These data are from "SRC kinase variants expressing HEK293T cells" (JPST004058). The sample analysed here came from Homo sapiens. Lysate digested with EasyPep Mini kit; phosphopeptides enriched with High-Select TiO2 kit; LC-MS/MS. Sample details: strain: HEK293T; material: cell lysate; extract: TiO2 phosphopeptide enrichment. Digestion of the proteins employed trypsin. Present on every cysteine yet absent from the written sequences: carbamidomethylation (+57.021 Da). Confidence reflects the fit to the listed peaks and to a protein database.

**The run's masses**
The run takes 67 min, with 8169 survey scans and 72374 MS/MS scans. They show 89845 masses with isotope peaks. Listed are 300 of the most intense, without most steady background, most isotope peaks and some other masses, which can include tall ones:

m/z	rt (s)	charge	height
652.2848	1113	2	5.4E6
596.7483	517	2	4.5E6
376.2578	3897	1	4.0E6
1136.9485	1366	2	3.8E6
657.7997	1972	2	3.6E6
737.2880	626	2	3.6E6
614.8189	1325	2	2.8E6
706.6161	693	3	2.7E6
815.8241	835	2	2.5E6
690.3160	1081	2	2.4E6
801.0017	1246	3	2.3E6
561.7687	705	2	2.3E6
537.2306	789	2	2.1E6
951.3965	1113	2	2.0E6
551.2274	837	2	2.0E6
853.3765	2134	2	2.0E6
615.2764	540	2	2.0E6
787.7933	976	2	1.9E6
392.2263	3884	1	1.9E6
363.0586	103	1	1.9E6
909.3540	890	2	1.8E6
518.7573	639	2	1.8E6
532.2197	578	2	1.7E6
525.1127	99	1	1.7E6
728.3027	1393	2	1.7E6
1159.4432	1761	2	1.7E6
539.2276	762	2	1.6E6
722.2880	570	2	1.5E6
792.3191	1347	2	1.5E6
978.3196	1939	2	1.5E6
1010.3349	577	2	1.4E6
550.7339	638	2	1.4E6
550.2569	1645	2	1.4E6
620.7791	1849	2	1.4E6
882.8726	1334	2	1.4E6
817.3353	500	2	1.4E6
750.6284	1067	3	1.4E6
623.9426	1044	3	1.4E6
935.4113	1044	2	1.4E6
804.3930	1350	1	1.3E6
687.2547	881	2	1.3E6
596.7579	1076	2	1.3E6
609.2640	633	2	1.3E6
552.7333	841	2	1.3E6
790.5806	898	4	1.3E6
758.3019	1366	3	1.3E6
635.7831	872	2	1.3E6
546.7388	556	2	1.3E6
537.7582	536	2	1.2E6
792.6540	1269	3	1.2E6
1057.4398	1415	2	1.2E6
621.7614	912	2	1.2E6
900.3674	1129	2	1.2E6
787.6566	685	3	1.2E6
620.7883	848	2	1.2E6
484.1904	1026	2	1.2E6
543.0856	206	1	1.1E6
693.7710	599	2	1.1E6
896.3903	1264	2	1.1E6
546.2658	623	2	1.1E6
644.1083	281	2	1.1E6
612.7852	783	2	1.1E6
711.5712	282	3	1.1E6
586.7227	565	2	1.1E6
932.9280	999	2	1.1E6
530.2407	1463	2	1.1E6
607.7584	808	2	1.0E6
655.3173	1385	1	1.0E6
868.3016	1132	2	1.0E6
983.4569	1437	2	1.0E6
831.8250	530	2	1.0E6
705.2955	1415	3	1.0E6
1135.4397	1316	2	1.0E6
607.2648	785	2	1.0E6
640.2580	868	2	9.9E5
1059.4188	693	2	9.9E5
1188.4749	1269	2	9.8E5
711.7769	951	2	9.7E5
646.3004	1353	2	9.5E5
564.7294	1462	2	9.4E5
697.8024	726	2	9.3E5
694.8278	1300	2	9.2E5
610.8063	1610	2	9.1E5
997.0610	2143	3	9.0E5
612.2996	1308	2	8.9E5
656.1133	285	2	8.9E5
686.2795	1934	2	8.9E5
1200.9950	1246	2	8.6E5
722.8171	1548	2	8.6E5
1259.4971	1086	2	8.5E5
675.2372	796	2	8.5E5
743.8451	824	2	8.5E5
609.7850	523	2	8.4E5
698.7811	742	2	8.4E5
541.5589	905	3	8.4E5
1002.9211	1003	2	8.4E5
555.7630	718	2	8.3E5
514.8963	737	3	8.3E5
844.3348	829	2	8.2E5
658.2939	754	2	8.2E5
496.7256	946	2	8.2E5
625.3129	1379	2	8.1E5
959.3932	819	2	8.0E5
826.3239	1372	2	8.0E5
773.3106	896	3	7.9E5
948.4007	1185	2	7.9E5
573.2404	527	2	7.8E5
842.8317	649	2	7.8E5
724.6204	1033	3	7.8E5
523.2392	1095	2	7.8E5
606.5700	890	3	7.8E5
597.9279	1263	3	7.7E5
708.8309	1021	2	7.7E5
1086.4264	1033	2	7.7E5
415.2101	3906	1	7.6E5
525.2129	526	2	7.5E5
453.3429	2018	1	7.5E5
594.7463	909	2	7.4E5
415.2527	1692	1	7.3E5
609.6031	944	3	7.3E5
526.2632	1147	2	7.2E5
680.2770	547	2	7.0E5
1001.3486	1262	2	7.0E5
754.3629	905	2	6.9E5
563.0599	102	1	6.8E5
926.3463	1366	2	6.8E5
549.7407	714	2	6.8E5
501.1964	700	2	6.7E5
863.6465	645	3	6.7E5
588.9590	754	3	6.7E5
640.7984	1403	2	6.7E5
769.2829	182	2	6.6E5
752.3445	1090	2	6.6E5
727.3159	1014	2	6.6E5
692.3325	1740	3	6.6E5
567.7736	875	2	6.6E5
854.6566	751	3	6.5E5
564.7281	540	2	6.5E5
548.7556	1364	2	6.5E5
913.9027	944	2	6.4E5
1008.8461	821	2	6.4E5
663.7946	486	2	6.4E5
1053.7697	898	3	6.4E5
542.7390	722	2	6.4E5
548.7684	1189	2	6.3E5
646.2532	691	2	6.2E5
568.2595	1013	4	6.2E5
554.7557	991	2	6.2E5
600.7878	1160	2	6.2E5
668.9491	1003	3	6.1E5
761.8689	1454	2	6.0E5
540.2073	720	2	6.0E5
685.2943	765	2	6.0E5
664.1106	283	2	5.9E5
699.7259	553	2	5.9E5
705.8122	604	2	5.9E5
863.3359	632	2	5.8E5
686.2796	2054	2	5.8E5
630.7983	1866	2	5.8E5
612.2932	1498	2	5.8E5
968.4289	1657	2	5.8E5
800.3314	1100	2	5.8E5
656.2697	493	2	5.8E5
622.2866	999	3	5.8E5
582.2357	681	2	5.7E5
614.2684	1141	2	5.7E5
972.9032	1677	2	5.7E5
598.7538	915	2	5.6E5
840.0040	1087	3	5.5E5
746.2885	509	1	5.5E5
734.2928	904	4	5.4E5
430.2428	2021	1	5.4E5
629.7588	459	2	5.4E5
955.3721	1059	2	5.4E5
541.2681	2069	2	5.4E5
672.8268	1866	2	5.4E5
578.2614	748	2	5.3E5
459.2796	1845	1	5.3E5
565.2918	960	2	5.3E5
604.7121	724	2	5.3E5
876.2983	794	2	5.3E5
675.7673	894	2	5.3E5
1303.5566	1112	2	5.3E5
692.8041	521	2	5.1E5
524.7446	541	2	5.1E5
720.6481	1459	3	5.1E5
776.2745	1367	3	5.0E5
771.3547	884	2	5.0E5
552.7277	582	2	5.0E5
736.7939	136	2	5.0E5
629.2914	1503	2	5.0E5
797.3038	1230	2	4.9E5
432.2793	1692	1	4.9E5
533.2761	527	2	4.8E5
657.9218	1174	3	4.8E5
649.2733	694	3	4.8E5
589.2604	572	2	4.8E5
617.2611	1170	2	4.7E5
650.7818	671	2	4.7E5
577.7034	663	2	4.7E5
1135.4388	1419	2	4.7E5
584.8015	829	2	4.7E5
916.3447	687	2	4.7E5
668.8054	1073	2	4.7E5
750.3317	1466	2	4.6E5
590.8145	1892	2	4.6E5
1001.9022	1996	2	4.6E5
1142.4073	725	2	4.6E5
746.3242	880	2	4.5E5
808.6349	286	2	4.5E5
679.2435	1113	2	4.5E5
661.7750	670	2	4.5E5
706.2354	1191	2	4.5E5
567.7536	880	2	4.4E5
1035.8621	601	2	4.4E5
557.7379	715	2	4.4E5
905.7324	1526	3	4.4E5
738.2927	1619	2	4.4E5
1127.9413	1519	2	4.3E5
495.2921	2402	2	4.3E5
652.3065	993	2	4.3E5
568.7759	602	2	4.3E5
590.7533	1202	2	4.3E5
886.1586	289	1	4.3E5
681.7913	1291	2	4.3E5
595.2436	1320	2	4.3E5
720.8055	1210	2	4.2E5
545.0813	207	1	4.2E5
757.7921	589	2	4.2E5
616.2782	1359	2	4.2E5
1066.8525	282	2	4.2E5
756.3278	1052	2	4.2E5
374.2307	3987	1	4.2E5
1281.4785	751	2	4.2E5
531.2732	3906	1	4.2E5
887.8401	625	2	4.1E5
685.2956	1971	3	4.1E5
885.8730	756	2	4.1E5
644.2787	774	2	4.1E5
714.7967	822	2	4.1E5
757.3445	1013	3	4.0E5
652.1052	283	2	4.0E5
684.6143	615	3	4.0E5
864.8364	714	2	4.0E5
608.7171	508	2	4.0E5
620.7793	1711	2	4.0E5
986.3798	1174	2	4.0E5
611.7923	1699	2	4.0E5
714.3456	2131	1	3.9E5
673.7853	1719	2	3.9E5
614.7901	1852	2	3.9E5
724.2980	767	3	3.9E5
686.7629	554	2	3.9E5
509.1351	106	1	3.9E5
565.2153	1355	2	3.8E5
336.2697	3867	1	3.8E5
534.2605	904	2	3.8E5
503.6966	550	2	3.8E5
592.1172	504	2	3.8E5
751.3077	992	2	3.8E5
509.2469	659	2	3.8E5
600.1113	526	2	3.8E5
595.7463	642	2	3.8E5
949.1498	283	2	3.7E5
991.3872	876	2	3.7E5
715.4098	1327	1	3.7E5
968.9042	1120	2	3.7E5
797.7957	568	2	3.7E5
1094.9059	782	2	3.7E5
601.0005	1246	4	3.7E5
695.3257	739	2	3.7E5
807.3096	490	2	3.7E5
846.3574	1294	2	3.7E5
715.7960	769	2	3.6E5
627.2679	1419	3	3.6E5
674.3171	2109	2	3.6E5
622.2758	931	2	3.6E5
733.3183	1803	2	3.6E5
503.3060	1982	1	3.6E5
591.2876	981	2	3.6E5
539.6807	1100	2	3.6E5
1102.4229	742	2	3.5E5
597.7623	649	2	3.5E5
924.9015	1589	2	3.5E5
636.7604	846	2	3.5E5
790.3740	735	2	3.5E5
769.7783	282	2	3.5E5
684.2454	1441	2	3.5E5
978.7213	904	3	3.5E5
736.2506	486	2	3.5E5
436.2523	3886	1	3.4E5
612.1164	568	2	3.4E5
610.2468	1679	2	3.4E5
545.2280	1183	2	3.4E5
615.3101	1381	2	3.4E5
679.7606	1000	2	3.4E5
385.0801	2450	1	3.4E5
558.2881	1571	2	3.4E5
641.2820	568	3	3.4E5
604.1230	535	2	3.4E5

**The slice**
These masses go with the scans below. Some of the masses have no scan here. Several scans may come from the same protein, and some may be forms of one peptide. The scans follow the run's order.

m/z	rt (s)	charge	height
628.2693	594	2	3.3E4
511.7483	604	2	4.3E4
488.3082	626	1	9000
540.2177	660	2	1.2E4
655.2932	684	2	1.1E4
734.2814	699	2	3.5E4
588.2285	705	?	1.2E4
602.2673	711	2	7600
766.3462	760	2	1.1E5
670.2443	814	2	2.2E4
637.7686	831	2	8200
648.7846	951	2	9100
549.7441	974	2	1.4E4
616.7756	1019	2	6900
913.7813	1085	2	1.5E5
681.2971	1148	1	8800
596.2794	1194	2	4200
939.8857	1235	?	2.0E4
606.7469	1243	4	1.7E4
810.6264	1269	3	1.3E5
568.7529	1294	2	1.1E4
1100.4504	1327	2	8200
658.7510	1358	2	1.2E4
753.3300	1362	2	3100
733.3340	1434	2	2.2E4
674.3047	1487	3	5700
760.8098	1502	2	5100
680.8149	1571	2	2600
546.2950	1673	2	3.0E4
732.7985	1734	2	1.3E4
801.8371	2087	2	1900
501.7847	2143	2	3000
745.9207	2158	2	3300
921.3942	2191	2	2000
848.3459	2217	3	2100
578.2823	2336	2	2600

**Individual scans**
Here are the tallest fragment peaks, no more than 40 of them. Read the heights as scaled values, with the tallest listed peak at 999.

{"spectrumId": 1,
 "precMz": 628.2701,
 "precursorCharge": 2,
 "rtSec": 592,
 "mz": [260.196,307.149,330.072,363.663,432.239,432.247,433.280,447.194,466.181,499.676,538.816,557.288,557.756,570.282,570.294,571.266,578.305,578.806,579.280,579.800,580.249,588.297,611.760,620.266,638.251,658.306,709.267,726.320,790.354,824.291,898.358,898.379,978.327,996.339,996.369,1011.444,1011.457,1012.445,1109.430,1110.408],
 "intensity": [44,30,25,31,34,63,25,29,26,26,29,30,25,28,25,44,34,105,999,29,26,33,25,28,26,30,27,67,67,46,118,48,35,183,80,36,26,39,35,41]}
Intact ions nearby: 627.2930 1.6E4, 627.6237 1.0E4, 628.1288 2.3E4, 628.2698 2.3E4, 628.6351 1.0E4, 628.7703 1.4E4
Peptide: ARAS(ph)NEDGDIK
Posterior probability: 0.99
Fragment matches: 260.196 = y2, 363.663 = b7-H3PO4++, 432.247 = y4, 466.181 = b4, 579.280 = precursor-H3PO4++, 658.306 = y6-H2O, 709.267 = b6, 726.320 = b7-H3PO4, 790.354 = y7, 824.291 = b7, 898.358 = b9-H3PO4, 978.327 = b9-H2O, 996.339 = b9, 1011.444 = b10-H3PO4, 1012.445 = b10-H3PO4 isotope, 1109.430 = b10

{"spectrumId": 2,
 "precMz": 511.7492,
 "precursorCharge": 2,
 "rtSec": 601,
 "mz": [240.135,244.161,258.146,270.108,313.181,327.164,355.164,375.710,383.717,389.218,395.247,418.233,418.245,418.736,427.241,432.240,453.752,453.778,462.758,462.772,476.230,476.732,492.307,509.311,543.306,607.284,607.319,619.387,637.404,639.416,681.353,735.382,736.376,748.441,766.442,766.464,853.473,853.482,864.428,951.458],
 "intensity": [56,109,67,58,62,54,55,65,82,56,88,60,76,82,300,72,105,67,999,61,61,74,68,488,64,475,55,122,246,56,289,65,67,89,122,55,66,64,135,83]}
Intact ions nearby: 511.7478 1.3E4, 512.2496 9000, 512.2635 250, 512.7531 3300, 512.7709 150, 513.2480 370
Peptide: ASEKPVS(ph)PK
Posterior probability: 0.99
Fragment matches: 240.135 = int. EK-H2O, 258.146 = int. EK, 270.108 = b3-H2O, 313.181 = y3-H3PO4, 427.241 = y8-H3PO4++, 462.758 = precursor-H3PO4++, 476.230 = y8++, 509.311 = y5-H3PO4, 607.284 = y5, 637.404 = y6-H3PO4, 681.353 = b7-H3PO4, 735.382 = y6, 766.442 = y7-H3PO4, 853.482 = y8-H3PO4, 864.428 = y7, 951.458 = y8

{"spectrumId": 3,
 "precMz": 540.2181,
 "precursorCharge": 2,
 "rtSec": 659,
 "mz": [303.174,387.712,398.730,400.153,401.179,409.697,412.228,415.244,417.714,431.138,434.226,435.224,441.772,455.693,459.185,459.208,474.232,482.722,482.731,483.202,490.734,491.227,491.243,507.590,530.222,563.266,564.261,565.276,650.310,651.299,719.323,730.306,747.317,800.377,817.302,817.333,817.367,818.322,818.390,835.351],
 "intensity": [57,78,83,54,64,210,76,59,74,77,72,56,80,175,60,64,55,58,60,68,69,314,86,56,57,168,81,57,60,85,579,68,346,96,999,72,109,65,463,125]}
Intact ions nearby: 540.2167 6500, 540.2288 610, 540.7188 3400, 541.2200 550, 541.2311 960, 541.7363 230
Peptide: YVS(ph)SEGTEK
Posterior probability: 0.90
Next best: YVSS(ph)EGTEK, probability 0.10
Fragment matches under the best match: 400.153 = y7-H2O++, 409.697 = y8-H3PO4++, 434.226 = y4, 491.227 = precursor-H3PO4++, 563.266 = y5, 650.310 = y6, 719.323 = y7-H3PO4, 817.302 = y7, 818.390 = y8-H3PO4, 835.351 = b8-H3PO4

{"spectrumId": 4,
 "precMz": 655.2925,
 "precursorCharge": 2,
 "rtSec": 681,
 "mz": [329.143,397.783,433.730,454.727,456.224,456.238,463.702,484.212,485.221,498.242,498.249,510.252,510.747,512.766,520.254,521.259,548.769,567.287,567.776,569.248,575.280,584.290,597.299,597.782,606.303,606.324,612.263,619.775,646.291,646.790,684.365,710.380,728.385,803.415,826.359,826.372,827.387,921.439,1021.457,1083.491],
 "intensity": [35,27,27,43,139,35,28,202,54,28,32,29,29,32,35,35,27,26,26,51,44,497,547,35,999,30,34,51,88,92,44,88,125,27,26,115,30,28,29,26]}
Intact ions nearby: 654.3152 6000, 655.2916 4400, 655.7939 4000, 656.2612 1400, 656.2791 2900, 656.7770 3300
Peptide: ATSSHPNSTS(ph)LK
Posterior probability: 0.35
Next best: ATSSHPNS(ph)TSLK, probability 0.35; ATSSHPNST(ph)SLK, probability 0.20
Fragment matches under the best match: 329.143 = b4-H2O, 484.212 = b5, 520.254 = y10-H3PO4++, 569.248 = y10++, 606.303 = precursor-H3PO4++, 619.775 = y11++, 646.291 = precursor-H2O++, 646.790 = precursor-NH3++, 728.385 = y7-H3PO4, 826.372 = y7

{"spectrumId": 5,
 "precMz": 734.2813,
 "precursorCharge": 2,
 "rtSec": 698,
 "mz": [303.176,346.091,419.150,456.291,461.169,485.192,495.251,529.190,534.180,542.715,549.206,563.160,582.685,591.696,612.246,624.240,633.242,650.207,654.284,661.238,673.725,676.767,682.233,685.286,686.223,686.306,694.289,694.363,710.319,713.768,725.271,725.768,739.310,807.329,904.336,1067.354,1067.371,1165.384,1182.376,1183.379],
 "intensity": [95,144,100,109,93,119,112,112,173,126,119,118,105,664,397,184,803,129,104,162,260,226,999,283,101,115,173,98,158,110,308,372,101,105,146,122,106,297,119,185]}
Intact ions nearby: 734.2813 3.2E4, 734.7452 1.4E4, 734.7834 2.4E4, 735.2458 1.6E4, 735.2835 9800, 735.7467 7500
Peptide: DEYRQDY(ph)DAGR
Posterior probability: 0.99
Fragment matches: 303.176 = y3, 612.246 = y9++, 661.238 = y5, 676.767 = y10++, 685.286 = precursor-H3PO4++, 725.271 = precursor-H2O++, 725.768 = precursor-NH3++, 807.329 = b6, 1165.384 = b8

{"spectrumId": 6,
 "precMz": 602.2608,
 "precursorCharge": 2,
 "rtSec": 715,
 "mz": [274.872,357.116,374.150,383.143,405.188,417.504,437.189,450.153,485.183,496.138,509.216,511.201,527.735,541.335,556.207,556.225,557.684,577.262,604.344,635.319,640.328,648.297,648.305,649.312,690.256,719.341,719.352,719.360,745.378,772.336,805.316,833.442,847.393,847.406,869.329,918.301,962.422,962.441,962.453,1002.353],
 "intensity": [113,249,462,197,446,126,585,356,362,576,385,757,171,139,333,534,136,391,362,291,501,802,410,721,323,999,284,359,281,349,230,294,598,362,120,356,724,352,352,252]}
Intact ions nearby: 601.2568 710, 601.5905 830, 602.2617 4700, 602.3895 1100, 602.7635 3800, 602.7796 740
Peptide: Y(ph)LQAASNNSR
Posterior probability: 0.90
Fragment matches: 357.116 = b2, 485.183 = b3, 556.225 = b4, 577.262 = y5, 648.305 = y6, 719.341 = y7, 847.406 = y8

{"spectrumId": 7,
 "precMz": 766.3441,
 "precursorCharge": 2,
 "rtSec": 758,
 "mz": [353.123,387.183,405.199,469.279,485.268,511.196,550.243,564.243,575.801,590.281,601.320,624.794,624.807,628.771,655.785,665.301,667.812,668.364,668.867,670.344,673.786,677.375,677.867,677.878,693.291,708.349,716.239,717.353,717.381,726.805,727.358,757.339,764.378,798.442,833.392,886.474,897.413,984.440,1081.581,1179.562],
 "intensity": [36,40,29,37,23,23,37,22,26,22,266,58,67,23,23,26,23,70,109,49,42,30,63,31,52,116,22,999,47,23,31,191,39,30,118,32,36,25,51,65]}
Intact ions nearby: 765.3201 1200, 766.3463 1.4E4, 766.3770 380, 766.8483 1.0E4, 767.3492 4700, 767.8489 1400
Peptide: GKS(ph)PVSKS(ph)PVEEK
Posterior probability: 0.95
Fragment matches: 353.123 = b3, 387.183 = y3-H2O, 405.199 = y3, 564.243 = b10++, 590.281 = y10++, 601.320 = y5, 624.794 = y11-H3PO4++, 628.771 = b11++, 670.344 = y6-H3PO4, 673.786 = y11++, 693.291 = b12++, 717.353 = precursor-H3PO4++, 757.339 = precursor-H2O++, 764.378 = b7, 798.442 = y7-H3PO4, 833.392 = b8-H3PO4, 1081.581 = y10-H3PO4, 1179.562 = y10

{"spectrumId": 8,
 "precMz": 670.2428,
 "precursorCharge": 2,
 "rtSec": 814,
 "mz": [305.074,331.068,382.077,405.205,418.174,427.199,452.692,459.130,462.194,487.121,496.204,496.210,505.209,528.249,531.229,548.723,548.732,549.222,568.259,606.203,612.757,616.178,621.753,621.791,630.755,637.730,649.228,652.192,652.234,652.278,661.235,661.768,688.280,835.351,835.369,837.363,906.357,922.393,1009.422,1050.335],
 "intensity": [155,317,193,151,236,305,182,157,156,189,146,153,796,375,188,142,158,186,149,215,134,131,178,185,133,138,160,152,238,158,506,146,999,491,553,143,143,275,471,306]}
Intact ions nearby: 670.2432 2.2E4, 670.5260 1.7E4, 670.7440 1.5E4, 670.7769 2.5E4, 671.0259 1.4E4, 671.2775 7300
Peptide: Y(ph)SSSFCTHDR
Posterior probability: 0.99
Fragment matches: 331.068 = b2, 418.174 = y6++, 427.199 = y3, 452.692 = y7-H2O++, 487.121 = b4-H2O, 496.204 = y8-H2O++, 505.209 = y8++, 528.249 = y4, 548.732 = y9++, 652.192 = b5, 661.235 = precursor-H2O++, 688.280 = y5, 835.351 = y6, 922.393 = y7, 1009.422 = y8, 1050.335 = b8

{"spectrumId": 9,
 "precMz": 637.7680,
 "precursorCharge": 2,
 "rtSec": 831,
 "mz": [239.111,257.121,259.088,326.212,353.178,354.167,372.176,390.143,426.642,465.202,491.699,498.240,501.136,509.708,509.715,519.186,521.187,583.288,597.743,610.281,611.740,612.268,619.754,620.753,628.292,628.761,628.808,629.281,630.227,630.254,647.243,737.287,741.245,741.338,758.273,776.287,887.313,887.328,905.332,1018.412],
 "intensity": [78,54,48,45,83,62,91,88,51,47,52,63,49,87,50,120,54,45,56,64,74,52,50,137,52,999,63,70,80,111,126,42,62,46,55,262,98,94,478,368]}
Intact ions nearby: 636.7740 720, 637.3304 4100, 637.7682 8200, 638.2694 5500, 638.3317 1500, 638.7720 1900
Peptide: QQLEEQEY(ph)K
Posterior probability: 0.99
Fragment matches: 239.111 = b2-H2O, 257.121 = b2, 353.178 = b3-NH3, 354.167 = int. LEE-H2O, 372.176 = int. LEE, 390.143 = y2, 501.136 = int. QEY(ph), 509.708 = y7++, 519.186 = y3, 610.281 = b5-H2O, 628.292 = b5, 628.761 = precursor-H2O++, 647.243 = y4, 758.273 = y5-H2O, 776.287 = y5, 887.313 = y6-H2O, 905.332 = y6, 1018.412 = y7

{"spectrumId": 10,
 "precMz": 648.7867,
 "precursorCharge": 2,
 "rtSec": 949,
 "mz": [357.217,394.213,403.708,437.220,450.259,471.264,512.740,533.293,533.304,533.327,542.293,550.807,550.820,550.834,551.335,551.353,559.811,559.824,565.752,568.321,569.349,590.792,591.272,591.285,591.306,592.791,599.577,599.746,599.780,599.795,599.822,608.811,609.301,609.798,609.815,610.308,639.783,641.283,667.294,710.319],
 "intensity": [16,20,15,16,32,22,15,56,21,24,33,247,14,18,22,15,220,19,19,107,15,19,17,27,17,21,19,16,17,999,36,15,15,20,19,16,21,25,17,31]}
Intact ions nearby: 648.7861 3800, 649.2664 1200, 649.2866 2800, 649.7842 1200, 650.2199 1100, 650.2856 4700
Peptide: RGHVT(ph)PNLS(ph)R
Posterior probability: 0.90
Fragment matches: 450.259 = b4, 471.264 = y4-H3PO4, 512.740 = b9-H3PO4++, 533.293 = b5-H3PO4, 568.321 = y5-H3PO4, 599.795 = precursor-H3PO4++, 639.783 = precursor-H2O++, 710.319 = b6-H2O

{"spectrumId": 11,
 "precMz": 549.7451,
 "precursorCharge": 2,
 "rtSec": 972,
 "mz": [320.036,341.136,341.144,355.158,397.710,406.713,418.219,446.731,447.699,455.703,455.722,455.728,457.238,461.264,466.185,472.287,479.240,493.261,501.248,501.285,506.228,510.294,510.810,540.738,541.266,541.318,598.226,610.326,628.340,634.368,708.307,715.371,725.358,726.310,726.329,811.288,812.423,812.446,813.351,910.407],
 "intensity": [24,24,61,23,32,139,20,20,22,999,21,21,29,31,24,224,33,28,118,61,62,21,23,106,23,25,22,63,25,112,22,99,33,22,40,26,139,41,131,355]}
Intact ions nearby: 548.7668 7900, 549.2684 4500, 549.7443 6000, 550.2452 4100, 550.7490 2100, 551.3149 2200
Peptide: STPSSS(ph)PSLR
Posterior probability: 0.85
Next best: STPSS(ph)SPSLR, probability 0.15
Fragment matches under the best match: 355.158 = b4-H2O, 406.713 = y8-H3PO4++, 455.703 = y8++, 457.238 = y9-H3PO4++, 472.287 = y4, 506.228 = y9++, 540.738 = precursor-H2O++, 541.318 = y5-H3PO4, 628.340 = y6-H3PO4, 708.307 = y6-H2O, 715.371 = y7-H3PO4, 726.310 = y6, 811.288 = b8, 812.423 = y8-H3PO4, 813.351 = y7, 910.407 = y8

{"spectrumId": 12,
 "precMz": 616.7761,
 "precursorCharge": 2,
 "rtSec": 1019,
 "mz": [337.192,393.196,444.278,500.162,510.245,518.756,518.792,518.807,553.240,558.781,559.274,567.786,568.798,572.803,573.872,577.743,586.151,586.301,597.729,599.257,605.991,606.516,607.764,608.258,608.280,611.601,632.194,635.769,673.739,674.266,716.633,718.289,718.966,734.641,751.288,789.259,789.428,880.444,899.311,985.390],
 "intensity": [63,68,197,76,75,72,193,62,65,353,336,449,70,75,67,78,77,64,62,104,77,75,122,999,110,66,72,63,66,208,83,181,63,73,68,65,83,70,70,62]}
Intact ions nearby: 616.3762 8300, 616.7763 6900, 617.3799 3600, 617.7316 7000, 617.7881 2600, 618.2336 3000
Peptide: no peptide assigned

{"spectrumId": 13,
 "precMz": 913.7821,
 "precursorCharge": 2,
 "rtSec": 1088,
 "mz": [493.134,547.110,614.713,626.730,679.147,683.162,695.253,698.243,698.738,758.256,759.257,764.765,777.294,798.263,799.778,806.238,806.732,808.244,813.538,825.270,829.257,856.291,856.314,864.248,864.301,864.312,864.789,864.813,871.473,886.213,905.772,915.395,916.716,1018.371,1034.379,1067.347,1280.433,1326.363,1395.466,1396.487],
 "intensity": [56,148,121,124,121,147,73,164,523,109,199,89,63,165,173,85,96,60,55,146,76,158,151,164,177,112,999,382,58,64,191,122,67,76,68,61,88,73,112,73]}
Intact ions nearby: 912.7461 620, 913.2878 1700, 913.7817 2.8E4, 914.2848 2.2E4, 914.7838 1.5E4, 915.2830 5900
Peptide: none found

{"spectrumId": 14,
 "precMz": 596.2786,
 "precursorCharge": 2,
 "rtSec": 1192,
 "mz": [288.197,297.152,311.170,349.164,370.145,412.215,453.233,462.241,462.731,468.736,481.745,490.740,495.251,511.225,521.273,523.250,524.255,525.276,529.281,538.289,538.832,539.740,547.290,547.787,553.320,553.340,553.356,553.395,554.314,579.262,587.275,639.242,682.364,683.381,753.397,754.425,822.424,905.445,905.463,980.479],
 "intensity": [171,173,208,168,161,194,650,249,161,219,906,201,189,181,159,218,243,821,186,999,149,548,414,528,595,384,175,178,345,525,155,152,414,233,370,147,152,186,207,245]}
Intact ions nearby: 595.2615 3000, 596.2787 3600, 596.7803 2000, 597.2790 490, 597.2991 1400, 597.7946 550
Peptide: LGTS(ph)AEGAHLR
Posterior probability: 0.95
Fragment matches: 412.215 = b5-H3PO4, 462.241 = y9-H3PO4++, 490.740 = y10-H3PO4++, 511.225 = y9++, 539.740 = y10++, 547.290 = precursor-H3PO4++, 547.787 = precursor-H3PO4++ isotope, 553.320 = y5, 587.275 = precursor-H2O++, 639.242 = b6, 682.364 = y6, 753.397 = y7, 822.424 = y8-H3PO4, 980.479 = y10-H3PO4

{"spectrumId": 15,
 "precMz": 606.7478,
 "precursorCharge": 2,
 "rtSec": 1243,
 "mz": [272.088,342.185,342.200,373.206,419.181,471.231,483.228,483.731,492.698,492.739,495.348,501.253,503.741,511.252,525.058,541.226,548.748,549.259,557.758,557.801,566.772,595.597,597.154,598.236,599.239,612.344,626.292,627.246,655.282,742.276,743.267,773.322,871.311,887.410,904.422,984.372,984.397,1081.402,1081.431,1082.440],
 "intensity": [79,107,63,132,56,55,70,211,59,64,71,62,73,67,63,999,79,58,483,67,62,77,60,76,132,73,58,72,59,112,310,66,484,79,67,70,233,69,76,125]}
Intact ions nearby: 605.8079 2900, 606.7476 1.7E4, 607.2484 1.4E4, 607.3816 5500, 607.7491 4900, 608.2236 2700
Peptide: MPIEDSS(ph)PEK
Posterior probability: 0.80
Next best: MPIEDS(ph)SPEK, probability 0.20
Fragment matches under the best match: 342.185 = b3, 373.206 = y3, 471.231 = b4, 492.698 = y8++, 541.226 = y9++, 557.758 = precursor-H3PO4++, 598.236 = precursor-NH3++, 627.246 = y5, 655.282 = b6-H2O, 742.276 = y6, 773.322 = y7-H3PO4, 871.311 = y7, 984.397 = y8, 1081.431 = y9

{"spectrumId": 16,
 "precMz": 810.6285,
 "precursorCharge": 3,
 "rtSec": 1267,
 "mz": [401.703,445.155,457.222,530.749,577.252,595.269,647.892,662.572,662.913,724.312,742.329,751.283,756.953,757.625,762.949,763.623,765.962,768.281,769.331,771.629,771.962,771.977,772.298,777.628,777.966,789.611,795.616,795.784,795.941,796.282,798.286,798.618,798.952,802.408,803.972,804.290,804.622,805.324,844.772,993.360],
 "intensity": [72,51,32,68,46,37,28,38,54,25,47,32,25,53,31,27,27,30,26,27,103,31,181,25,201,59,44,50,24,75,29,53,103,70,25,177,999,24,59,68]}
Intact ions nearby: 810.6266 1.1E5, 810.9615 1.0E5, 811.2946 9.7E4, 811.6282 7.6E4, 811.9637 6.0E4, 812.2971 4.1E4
Peptide: not identified

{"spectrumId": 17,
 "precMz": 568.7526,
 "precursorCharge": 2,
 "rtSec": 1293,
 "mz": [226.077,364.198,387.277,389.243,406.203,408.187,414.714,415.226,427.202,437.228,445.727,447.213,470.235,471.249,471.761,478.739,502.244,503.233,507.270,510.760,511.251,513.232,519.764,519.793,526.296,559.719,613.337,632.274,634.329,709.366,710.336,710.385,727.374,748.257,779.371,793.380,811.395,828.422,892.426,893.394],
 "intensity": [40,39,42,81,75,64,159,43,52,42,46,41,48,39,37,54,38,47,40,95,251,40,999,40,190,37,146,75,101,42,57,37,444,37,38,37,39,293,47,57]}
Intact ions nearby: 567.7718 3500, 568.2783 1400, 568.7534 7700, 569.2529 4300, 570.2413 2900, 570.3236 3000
Peptide: ENS(ph)LSHLEK
Posterior probability: 0.98
Fragment matches: 389.243 = y3, 447.213 = y7++, 513.232 = b5-H3PO4, 519.764 = precursor-H3PO4++, 526.296 = y4, 613.337 = y5, 748.257 = b6, 892.426 = b8-H3PO4

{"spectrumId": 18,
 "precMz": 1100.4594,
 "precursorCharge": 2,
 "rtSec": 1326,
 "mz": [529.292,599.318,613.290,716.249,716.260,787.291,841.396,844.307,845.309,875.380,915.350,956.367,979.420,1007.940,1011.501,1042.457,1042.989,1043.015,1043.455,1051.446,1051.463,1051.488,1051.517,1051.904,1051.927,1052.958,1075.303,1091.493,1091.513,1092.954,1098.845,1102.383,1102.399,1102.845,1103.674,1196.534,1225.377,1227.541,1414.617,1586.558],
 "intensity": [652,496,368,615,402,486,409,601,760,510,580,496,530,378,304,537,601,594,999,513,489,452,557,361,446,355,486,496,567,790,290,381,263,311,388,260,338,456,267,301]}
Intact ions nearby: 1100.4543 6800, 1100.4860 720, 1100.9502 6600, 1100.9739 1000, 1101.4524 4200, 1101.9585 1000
Peptide: GLAEVQQDGEAEEGATS(ph)DGEK
Posterior probability: 0.70
Next best: GLAEVQQDGEAEEGAT(ph)SDGEK, probability 0.20
Fragment matches under the best match: 716.249 = y6, 787.291 = y7, 841.396 = b8, 844.307 = y8, 875.380 = y9-H3PO4, 915.350 = y17++, 1051.463 = precursor-H3PO4++, 1102.399 = y10, 1227.541 = b12

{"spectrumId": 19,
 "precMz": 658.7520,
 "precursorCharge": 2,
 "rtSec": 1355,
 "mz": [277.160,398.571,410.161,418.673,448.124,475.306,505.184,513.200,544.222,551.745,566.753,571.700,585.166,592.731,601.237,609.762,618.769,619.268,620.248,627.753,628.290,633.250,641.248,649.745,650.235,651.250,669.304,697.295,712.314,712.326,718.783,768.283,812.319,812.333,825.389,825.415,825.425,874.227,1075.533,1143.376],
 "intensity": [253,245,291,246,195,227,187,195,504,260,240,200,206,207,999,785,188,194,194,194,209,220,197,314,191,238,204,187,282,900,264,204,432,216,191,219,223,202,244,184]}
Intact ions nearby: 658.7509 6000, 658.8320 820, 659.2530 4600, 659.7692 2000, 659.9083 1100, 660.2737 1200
Peptide: DRDYFDYS(ph)R
Posterior probability: 0.55
Next best: DRDYFDY(ph)SR, probability 0.45
Fragment matches under the best match: 505.184 = y3, 571.700 = b8++, 592.731 = y8-NH3++, 601.237 = y8++, 609.762 = precursor-H3PO4++, 649.745 = precursor-H2O++, 650.235 = precursor-NH3++, 669.304 = y5-H3PO4, 697.295 = b5, 812.319 = b6

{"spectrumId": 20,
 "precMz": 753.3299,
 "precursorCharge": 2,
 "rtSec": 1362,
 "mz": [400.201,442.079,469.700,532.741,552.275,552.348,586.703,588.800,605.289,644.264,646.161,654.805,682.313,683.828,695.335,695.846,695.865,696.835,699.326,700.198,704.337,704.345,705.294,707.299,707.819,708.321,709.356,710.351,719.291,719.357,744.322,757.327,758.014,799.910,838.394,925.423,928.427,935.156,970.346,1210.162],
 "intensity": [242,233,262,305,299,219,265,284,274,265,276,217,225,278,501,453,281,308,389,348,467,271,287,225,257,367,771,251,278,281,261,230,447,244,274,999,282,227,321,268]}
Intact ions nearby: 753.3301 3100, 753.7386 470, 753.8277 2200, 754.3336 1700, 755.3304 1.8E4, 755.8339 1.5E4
Peptide: VTS(ph)GGVSESPSGFSK
Posterior probability: 0.60
Next best: VT(ph)SGGVSESPSGFSK, probability 0.30
Fragment matches under the best match: 532.741 = y11-NH3++, 605.289 = y6-NH3, 644.264 = y13-H2O++, 654.805 = y14-H3PO4++, 699.326 = b8-H3PO4, 704.345 = precursor-H3PO4++, 709.356 = y7, 744.322 = precursor-H2O++, 838.394 = y8, 925.423 = y9

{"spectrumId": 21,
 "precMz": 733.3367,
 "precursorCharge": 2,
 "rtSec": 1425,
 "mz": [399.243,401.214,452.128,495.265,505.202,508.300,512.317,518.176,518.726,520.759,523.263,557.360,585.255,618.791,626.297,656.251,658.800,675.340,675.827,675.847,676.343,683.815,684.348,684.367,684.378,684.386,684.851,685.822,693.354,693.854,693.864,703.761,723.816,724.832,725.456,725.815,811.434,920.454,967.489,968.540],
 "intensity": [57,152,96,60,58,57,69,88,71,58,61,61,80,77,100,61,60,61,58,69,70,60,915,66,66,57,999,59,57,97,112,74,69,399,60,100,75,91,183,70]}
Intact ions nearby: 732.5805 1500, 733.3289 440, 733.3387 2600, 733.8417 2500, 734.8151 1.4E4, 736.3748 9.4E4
Peptide: RLEISPDSS(ph)PER
Posterior probability: 0.75
Next best: RLEISPDS(ph)SPER, probability 0.15; something else, probability 0.10
Fragment matches under the best match: 401.214 = y3, 512.317 = b4, 684.348 = precursor-H3PO4++, 724.832 = precursor-NH3++, 811.434 = b7, 967.489 = b9-H3PO4

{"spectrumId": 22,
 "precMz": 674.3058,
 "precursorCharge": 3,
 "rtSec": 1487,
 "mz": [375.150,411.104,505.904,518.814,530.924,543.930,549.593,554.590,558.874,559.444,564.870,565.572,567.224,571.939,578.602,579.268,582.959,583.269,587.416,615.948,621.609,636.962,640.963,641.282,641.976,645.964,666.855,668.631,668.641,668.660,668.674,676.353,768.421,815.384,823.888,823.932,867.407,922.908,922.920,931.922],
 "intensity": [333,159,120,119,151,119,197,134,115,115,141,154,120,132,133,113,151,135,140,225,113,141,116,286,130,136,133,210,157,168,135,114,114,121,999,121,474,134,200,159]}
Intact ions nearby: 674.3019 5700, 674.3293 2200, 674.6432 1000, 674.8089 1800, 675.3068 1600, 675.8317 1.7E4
Peptide: SAESPTS(ph)PVTSETGSTFKK
Posterior probability: 0.25
Next best: SAESPTSPVTS(ph)ETGSTFKK, probability 0.15; SAESPTSPVT(ph)SETGSTFKK, probability 0.10; something else, probability 0.50
Fragment matches under the best match: 375.150 = b4, 578.602 = y16+++, 668.631 = precursor-NH3+++, 768.421 = y7, 815.384 = y15-NH3++, 823.888 = y15++, 867.407 = y16++, 922.920 = y17-H2O++, 931.922 = y17++

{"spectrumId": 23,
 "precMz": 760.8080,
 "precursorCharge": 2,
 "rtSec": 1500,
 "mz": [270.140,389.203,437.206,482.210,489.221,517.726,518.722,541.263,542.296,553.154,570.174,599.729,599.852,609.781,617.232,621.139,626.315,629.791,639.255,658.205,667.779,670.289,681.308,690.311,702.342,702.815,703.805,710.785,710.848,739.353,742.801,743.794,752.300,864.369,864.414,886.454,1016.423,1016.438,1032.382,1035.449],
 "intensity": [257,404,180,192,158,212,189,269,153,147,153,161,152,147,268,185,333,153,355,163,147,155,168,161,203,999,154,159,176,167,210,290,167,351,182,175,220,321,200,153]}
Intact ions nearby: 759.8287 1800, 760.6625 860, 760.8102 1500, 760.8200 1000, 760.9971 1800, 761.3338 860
Peptide: TSVTTS(ph)PQSDMMR
Posterior probability: 0.75
Next best: TSVTT(ph)SPQSDMMR, probability 0.10; something else, probability 0.15
Fragment matches under the best match: 270.140 = b3-H2O, 389.203 = b4, 437.206 = y3, 517.726 = y9-H3PO4++, 617.232 = y10++, 639.255 = y5, 752.300 = precursor-NH3++, 864.369 = y7

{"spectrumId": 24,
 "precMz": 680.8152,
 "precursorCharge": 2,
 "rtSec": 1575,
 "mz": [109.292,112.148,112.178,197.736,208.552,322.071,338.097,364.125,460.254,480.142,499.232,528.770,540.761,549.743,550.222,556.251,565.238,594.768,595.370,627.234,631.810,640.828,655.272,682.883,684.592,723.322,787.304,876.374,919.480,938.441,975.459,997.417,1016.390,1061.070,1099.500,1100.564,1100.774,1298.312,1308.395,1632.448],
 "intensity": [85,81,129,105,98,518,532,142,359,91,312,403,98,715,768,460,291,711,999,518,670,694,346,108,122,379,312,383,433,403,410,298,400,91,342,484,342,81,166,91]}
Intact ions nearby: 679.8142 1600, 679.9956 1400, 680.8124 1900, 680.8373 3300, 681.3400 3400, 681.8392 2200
Peptide: not identified

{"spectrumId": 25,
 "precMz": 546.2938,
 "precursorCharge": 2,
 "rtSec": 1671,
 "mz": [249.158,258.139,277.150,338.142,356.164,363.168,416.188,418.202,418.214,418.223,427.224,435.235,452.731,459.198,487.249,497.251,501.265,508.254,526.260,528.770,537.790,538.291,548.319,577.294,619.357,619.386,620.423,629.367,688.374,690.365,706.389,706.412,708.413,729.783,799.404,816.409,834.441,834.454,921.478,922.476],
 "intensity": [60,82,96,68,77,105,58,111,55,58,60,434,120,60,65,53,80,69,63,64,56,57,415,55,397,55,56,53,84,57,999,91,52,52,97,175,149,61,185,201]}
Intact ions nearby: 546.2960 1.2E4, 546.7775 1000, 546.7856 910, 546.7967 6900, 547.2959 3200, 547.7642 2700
Peptide: GLSQSALPYR
Posterior probability: 0.99
Fragment matches: 435.235 = y3, 452.731 = y8-NH3++, 526.260 = b6-H2O, 548.319 = y4, 619.357 = y5, 688.374 = y6-H2O, 706.389 = y6, 834.441 = y7, 921.478 = y8, 922.476 = y8 isotope

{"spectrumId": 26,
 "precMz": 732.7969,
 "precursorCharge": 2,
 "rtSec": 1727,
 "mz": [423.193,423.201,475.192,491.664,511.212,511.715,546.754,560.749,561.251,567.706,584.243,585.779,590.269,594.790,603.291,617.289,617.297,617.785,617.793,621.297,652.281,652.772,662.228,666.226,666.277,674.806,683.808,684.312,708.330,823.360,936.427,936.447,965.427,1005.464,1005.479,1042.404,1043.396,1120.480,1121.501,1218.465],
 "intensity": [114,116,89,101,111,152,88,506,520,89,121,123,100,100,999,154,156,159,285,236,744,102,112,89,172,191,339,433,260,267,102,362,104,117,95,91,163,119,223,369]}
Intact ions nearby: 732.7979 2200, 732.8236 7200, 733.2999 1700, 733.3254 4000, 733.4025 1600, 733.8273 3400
Peptide: VHGEPTSDLS(ph)DID
Posterior probability: 0.99
Fragment matches: 423.201 = b4, 560.749 = b11-H3PO4++, 561.251 = b11-H3PO4++ isotope, 603.291 = b6-H2O, 617.289 = b12-H3PO4++, 621.297 = b6, 666.277 = b12++, 683.808 = precursor-H3PO4++, 684.312 = precursor-H3PO4++ isotope, 708.330 = b7, 823.360 = b8, 936.447 = b9, 1005.464 = b10-H3PO4, 1042.404 = y9, 1120.480 = b11-H3PO4, 1218.465 = b11

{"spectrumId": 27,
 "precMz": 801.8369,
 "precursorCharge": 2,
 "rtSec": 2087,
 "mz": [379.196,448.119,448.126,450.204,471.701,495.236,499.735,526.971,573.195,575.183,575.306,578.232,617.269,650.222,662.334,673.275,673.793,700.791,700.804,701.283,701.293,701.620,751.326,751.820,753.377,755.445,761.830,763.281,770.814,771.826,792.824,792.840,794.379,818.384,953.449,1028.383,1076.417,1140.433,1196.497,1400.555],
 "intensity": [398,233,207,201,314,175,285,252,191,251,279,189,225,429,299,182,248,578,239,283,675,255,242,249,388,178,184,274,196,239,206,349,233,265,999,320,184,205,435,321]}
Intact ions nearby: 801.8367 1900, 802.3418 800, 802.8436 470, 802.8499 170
Peptide: TTGFY(ph)SGFSEVAEK
Posterior probability: 0.90
Fragment matches: 448.126 = int. GFY(ph), 575.306 = y5, 650.222 = b5, 662.334 = y6, 700.791 = y12++, 701.293 = y12++ isotope, 751.326 = y13++, 792.840 = precursor-H2O++, 953.449 = y9, 1028.383 = b9, 1196.497 = y10, 1400.555 = y12

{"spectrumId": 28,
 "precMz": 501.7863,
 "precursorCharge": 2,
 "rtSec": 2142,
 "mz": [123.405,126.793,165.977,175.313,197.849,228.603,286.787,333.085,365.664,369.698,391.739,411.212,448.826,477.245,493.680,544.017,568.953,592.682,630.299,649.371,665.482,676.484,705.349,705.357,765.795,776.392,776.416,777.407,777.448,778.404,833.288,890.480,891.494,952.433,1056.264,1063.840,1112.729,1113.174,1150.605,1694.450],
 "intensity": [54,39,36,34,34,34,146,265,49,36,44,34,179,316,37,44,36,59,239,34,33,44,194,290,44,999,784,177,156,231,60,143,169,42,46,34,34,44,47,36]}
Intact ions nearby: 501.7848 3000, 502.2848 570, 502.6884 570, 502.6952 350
Peptide: ILALDCGLK
Posterior probability: 0.45
Next best: something else, probability 0.55
Fragment matches: 333.085 = int. DCG, 477.245 = y4, 705.357 = y6, 776.392 = y7

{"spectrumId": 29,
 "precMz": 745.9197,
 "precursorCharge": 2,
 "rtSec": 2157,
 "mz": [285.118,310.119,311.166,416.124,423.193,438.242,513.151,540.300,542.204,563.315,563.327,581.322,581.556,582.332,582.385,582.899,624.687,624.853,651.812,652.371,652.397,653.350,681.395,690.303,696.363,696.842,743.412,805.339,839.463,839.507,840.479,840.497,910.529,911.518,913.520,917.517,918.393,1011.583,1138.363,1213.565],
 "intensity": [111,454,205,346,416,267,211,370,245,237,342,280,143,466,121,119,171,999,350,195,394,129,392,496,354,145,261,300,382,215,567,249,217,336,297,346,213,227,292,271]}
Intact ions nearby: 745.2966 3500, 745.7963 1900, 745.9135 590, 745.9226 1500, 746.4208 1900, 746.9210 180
Peptide: ELPAAVAPAGPASLAR
Posterior probability: 0.60
Next best: something else, probability 0.40
Fragment matches: 563.315 = b6-H2O, 581.322 = b6, 624.853 = y14++, 652.371 = b7, 681.395 = y15++, 839.463 = y9

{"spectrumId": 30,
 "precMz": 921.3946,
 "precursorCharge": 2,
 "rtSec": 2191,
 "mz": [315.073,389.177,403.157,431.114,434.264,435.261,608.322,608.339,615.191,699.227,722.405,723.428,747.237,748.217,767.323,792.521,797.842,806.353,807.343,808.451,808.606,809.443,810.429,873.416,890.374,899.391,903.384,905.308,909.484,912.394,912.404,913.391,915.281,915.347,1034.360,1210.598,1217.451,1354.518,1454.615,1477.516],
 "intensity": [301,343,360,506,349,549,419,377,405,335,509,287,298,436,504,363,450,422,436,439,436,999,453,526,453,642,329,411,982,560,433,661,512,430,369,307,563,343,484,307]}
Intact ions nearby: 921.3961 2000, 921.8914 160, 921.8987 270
Peptide: TESAY(ph)DWTSLSSSSIK
Posterior probability: 0.85
Next best: something else, probability 0.15
Fragment matches: 434.264 = y4, 608.322 = y6, 747.237 = b6, 797.842 = y14-NH3++, 806.353 = y14++, 808.451 = y8, 909.484 = y9, 912.394 = precursor-H2O++, 915.281 = b7-H2O, 1034.360 = b8, 1210.598 = y11

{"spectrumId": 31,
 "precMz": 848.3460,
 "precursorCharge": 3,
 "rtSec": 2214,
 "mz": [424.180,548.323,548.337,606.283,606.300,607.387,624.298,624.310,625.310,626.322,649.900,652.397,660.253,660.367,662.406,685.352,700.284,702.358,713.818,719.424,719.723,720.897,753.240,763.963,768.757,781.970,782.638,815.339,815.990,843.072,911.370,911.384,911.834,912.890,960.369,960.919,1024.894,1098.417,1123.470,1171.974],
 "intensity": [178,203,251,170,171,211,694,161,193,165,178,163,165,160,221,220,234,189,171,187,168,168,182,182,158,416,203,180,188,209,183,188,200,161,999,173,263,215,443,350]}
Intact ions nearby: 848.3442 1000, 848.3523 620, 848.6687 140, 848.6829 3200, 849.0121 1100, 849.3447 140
Peptide: no confident match

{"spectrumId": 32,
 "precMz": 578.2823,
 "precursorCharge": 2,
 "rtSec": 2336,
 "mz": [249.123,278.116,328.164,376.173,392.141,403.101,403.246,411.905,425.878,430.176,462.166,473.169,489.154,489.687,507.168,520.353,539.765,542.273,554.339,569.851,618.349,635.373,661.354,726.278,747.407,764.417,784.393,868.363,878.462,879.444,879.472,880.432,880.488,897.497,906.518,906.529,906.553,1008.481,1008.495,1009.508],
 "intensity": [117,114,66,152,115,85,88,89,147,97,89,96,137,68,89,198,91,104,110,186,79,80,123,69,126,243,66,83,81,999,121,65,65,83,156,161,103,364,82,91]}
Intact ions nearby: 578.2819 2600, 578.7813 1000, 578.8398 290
Peptide: unidentified

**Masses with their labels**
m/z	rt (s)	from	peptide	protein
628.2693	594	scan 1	ARAS(ph)NEDGDIK	UBA2
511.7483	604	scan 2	ASEKPVS(ph)PK	ARHGEF7 (or a close relative)
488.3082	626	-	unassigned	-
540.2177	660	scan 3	YVS(ph)SEGTEK (site uncertain)	ANK2
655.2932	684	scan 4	ATSSHPNSTS(ph)LK (site uncertain)	TRIM25
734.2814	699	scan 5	DEYRQDY(ph)DAGR	NCBP2
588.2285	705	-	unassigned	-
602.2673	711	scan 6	Y(ph)LQAASNNSR	ZNF148
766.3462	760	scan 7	GKS(ph)PVSKS(ph)PVEEK	NEFM
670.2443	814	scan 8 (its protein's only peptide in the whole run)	Y(ph)SSSFCTHDR	TK1 (rests on one peptide)
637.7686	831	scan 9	QQLEEQEY(ph)K	CDK5RAP2
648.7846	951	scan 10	RGHVT(ph)PNLS(ph)R	GRAMD1A
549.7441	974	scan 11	STPSSS(ph)PSLR (site uncertain)	GRAMD1A
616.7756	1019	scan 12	unassigned	-
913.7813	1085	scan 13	unassigned	-
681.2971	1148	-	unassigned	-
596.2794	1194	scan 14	LGTS(ph)AEGAHLR	RAB3GAP1
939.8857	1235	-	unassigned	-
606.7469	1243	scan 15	MPIEDSS(ph)PEK (site uncertain)	NCOR1
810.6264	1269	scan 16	unassigned	-
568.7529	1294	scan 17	ENS(ph)LSHLEK	GOLGB1
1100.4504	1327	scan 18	GLAEVQQDGEAEEGATS(ph)DGEK (site uncertain)	AKAP12
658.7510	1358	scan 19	DRDYFDYS(ph)R (site uncertain)	CWC22
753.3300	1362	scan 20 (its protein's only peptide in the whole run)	VTS(ph)GGVSESPSGFSK (site uncertain)	CHEK1 (rests on one peptide)
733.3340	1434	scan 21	RLEISPDSS(ph)PER (site uncertain)	PKP2
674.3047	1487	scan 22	SAESPTS(ph)PVTSETGSTFKK (only a guess)	AKAP12, if the peptide is right
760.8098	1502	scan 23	TSVTTS(ph)PQSDMMR (site uncertain)	MCM3AP
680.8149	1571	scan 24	unassigned	-
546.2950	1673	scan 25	GLSQSALPYR	RPS13
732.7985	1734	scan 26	VHGEPTSDLS(ph)DID	BRD1
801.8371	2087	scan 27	TTGFY(ph)SGFSEVAEK	ARID4B
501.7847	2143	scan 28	ILALDCGLK (only a guess)	CAD, if the peptide is right
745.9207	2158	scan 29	ELPAAVAPAGPASLAR (uncertain)	PGLS, if the peptide is right
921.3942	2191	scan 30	TESAY(ph)DWTSLSSSSIK	RAPH1
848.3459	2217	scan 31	unassigned	-
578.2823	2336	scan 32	unassigned	-

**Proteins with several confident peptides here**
- Scans 10 and 11: 2 peptides of Protein Aster-A (GRAMD1A, Q96CP6). These scans cover residues 11-20 and 273-282 of its 724 residues.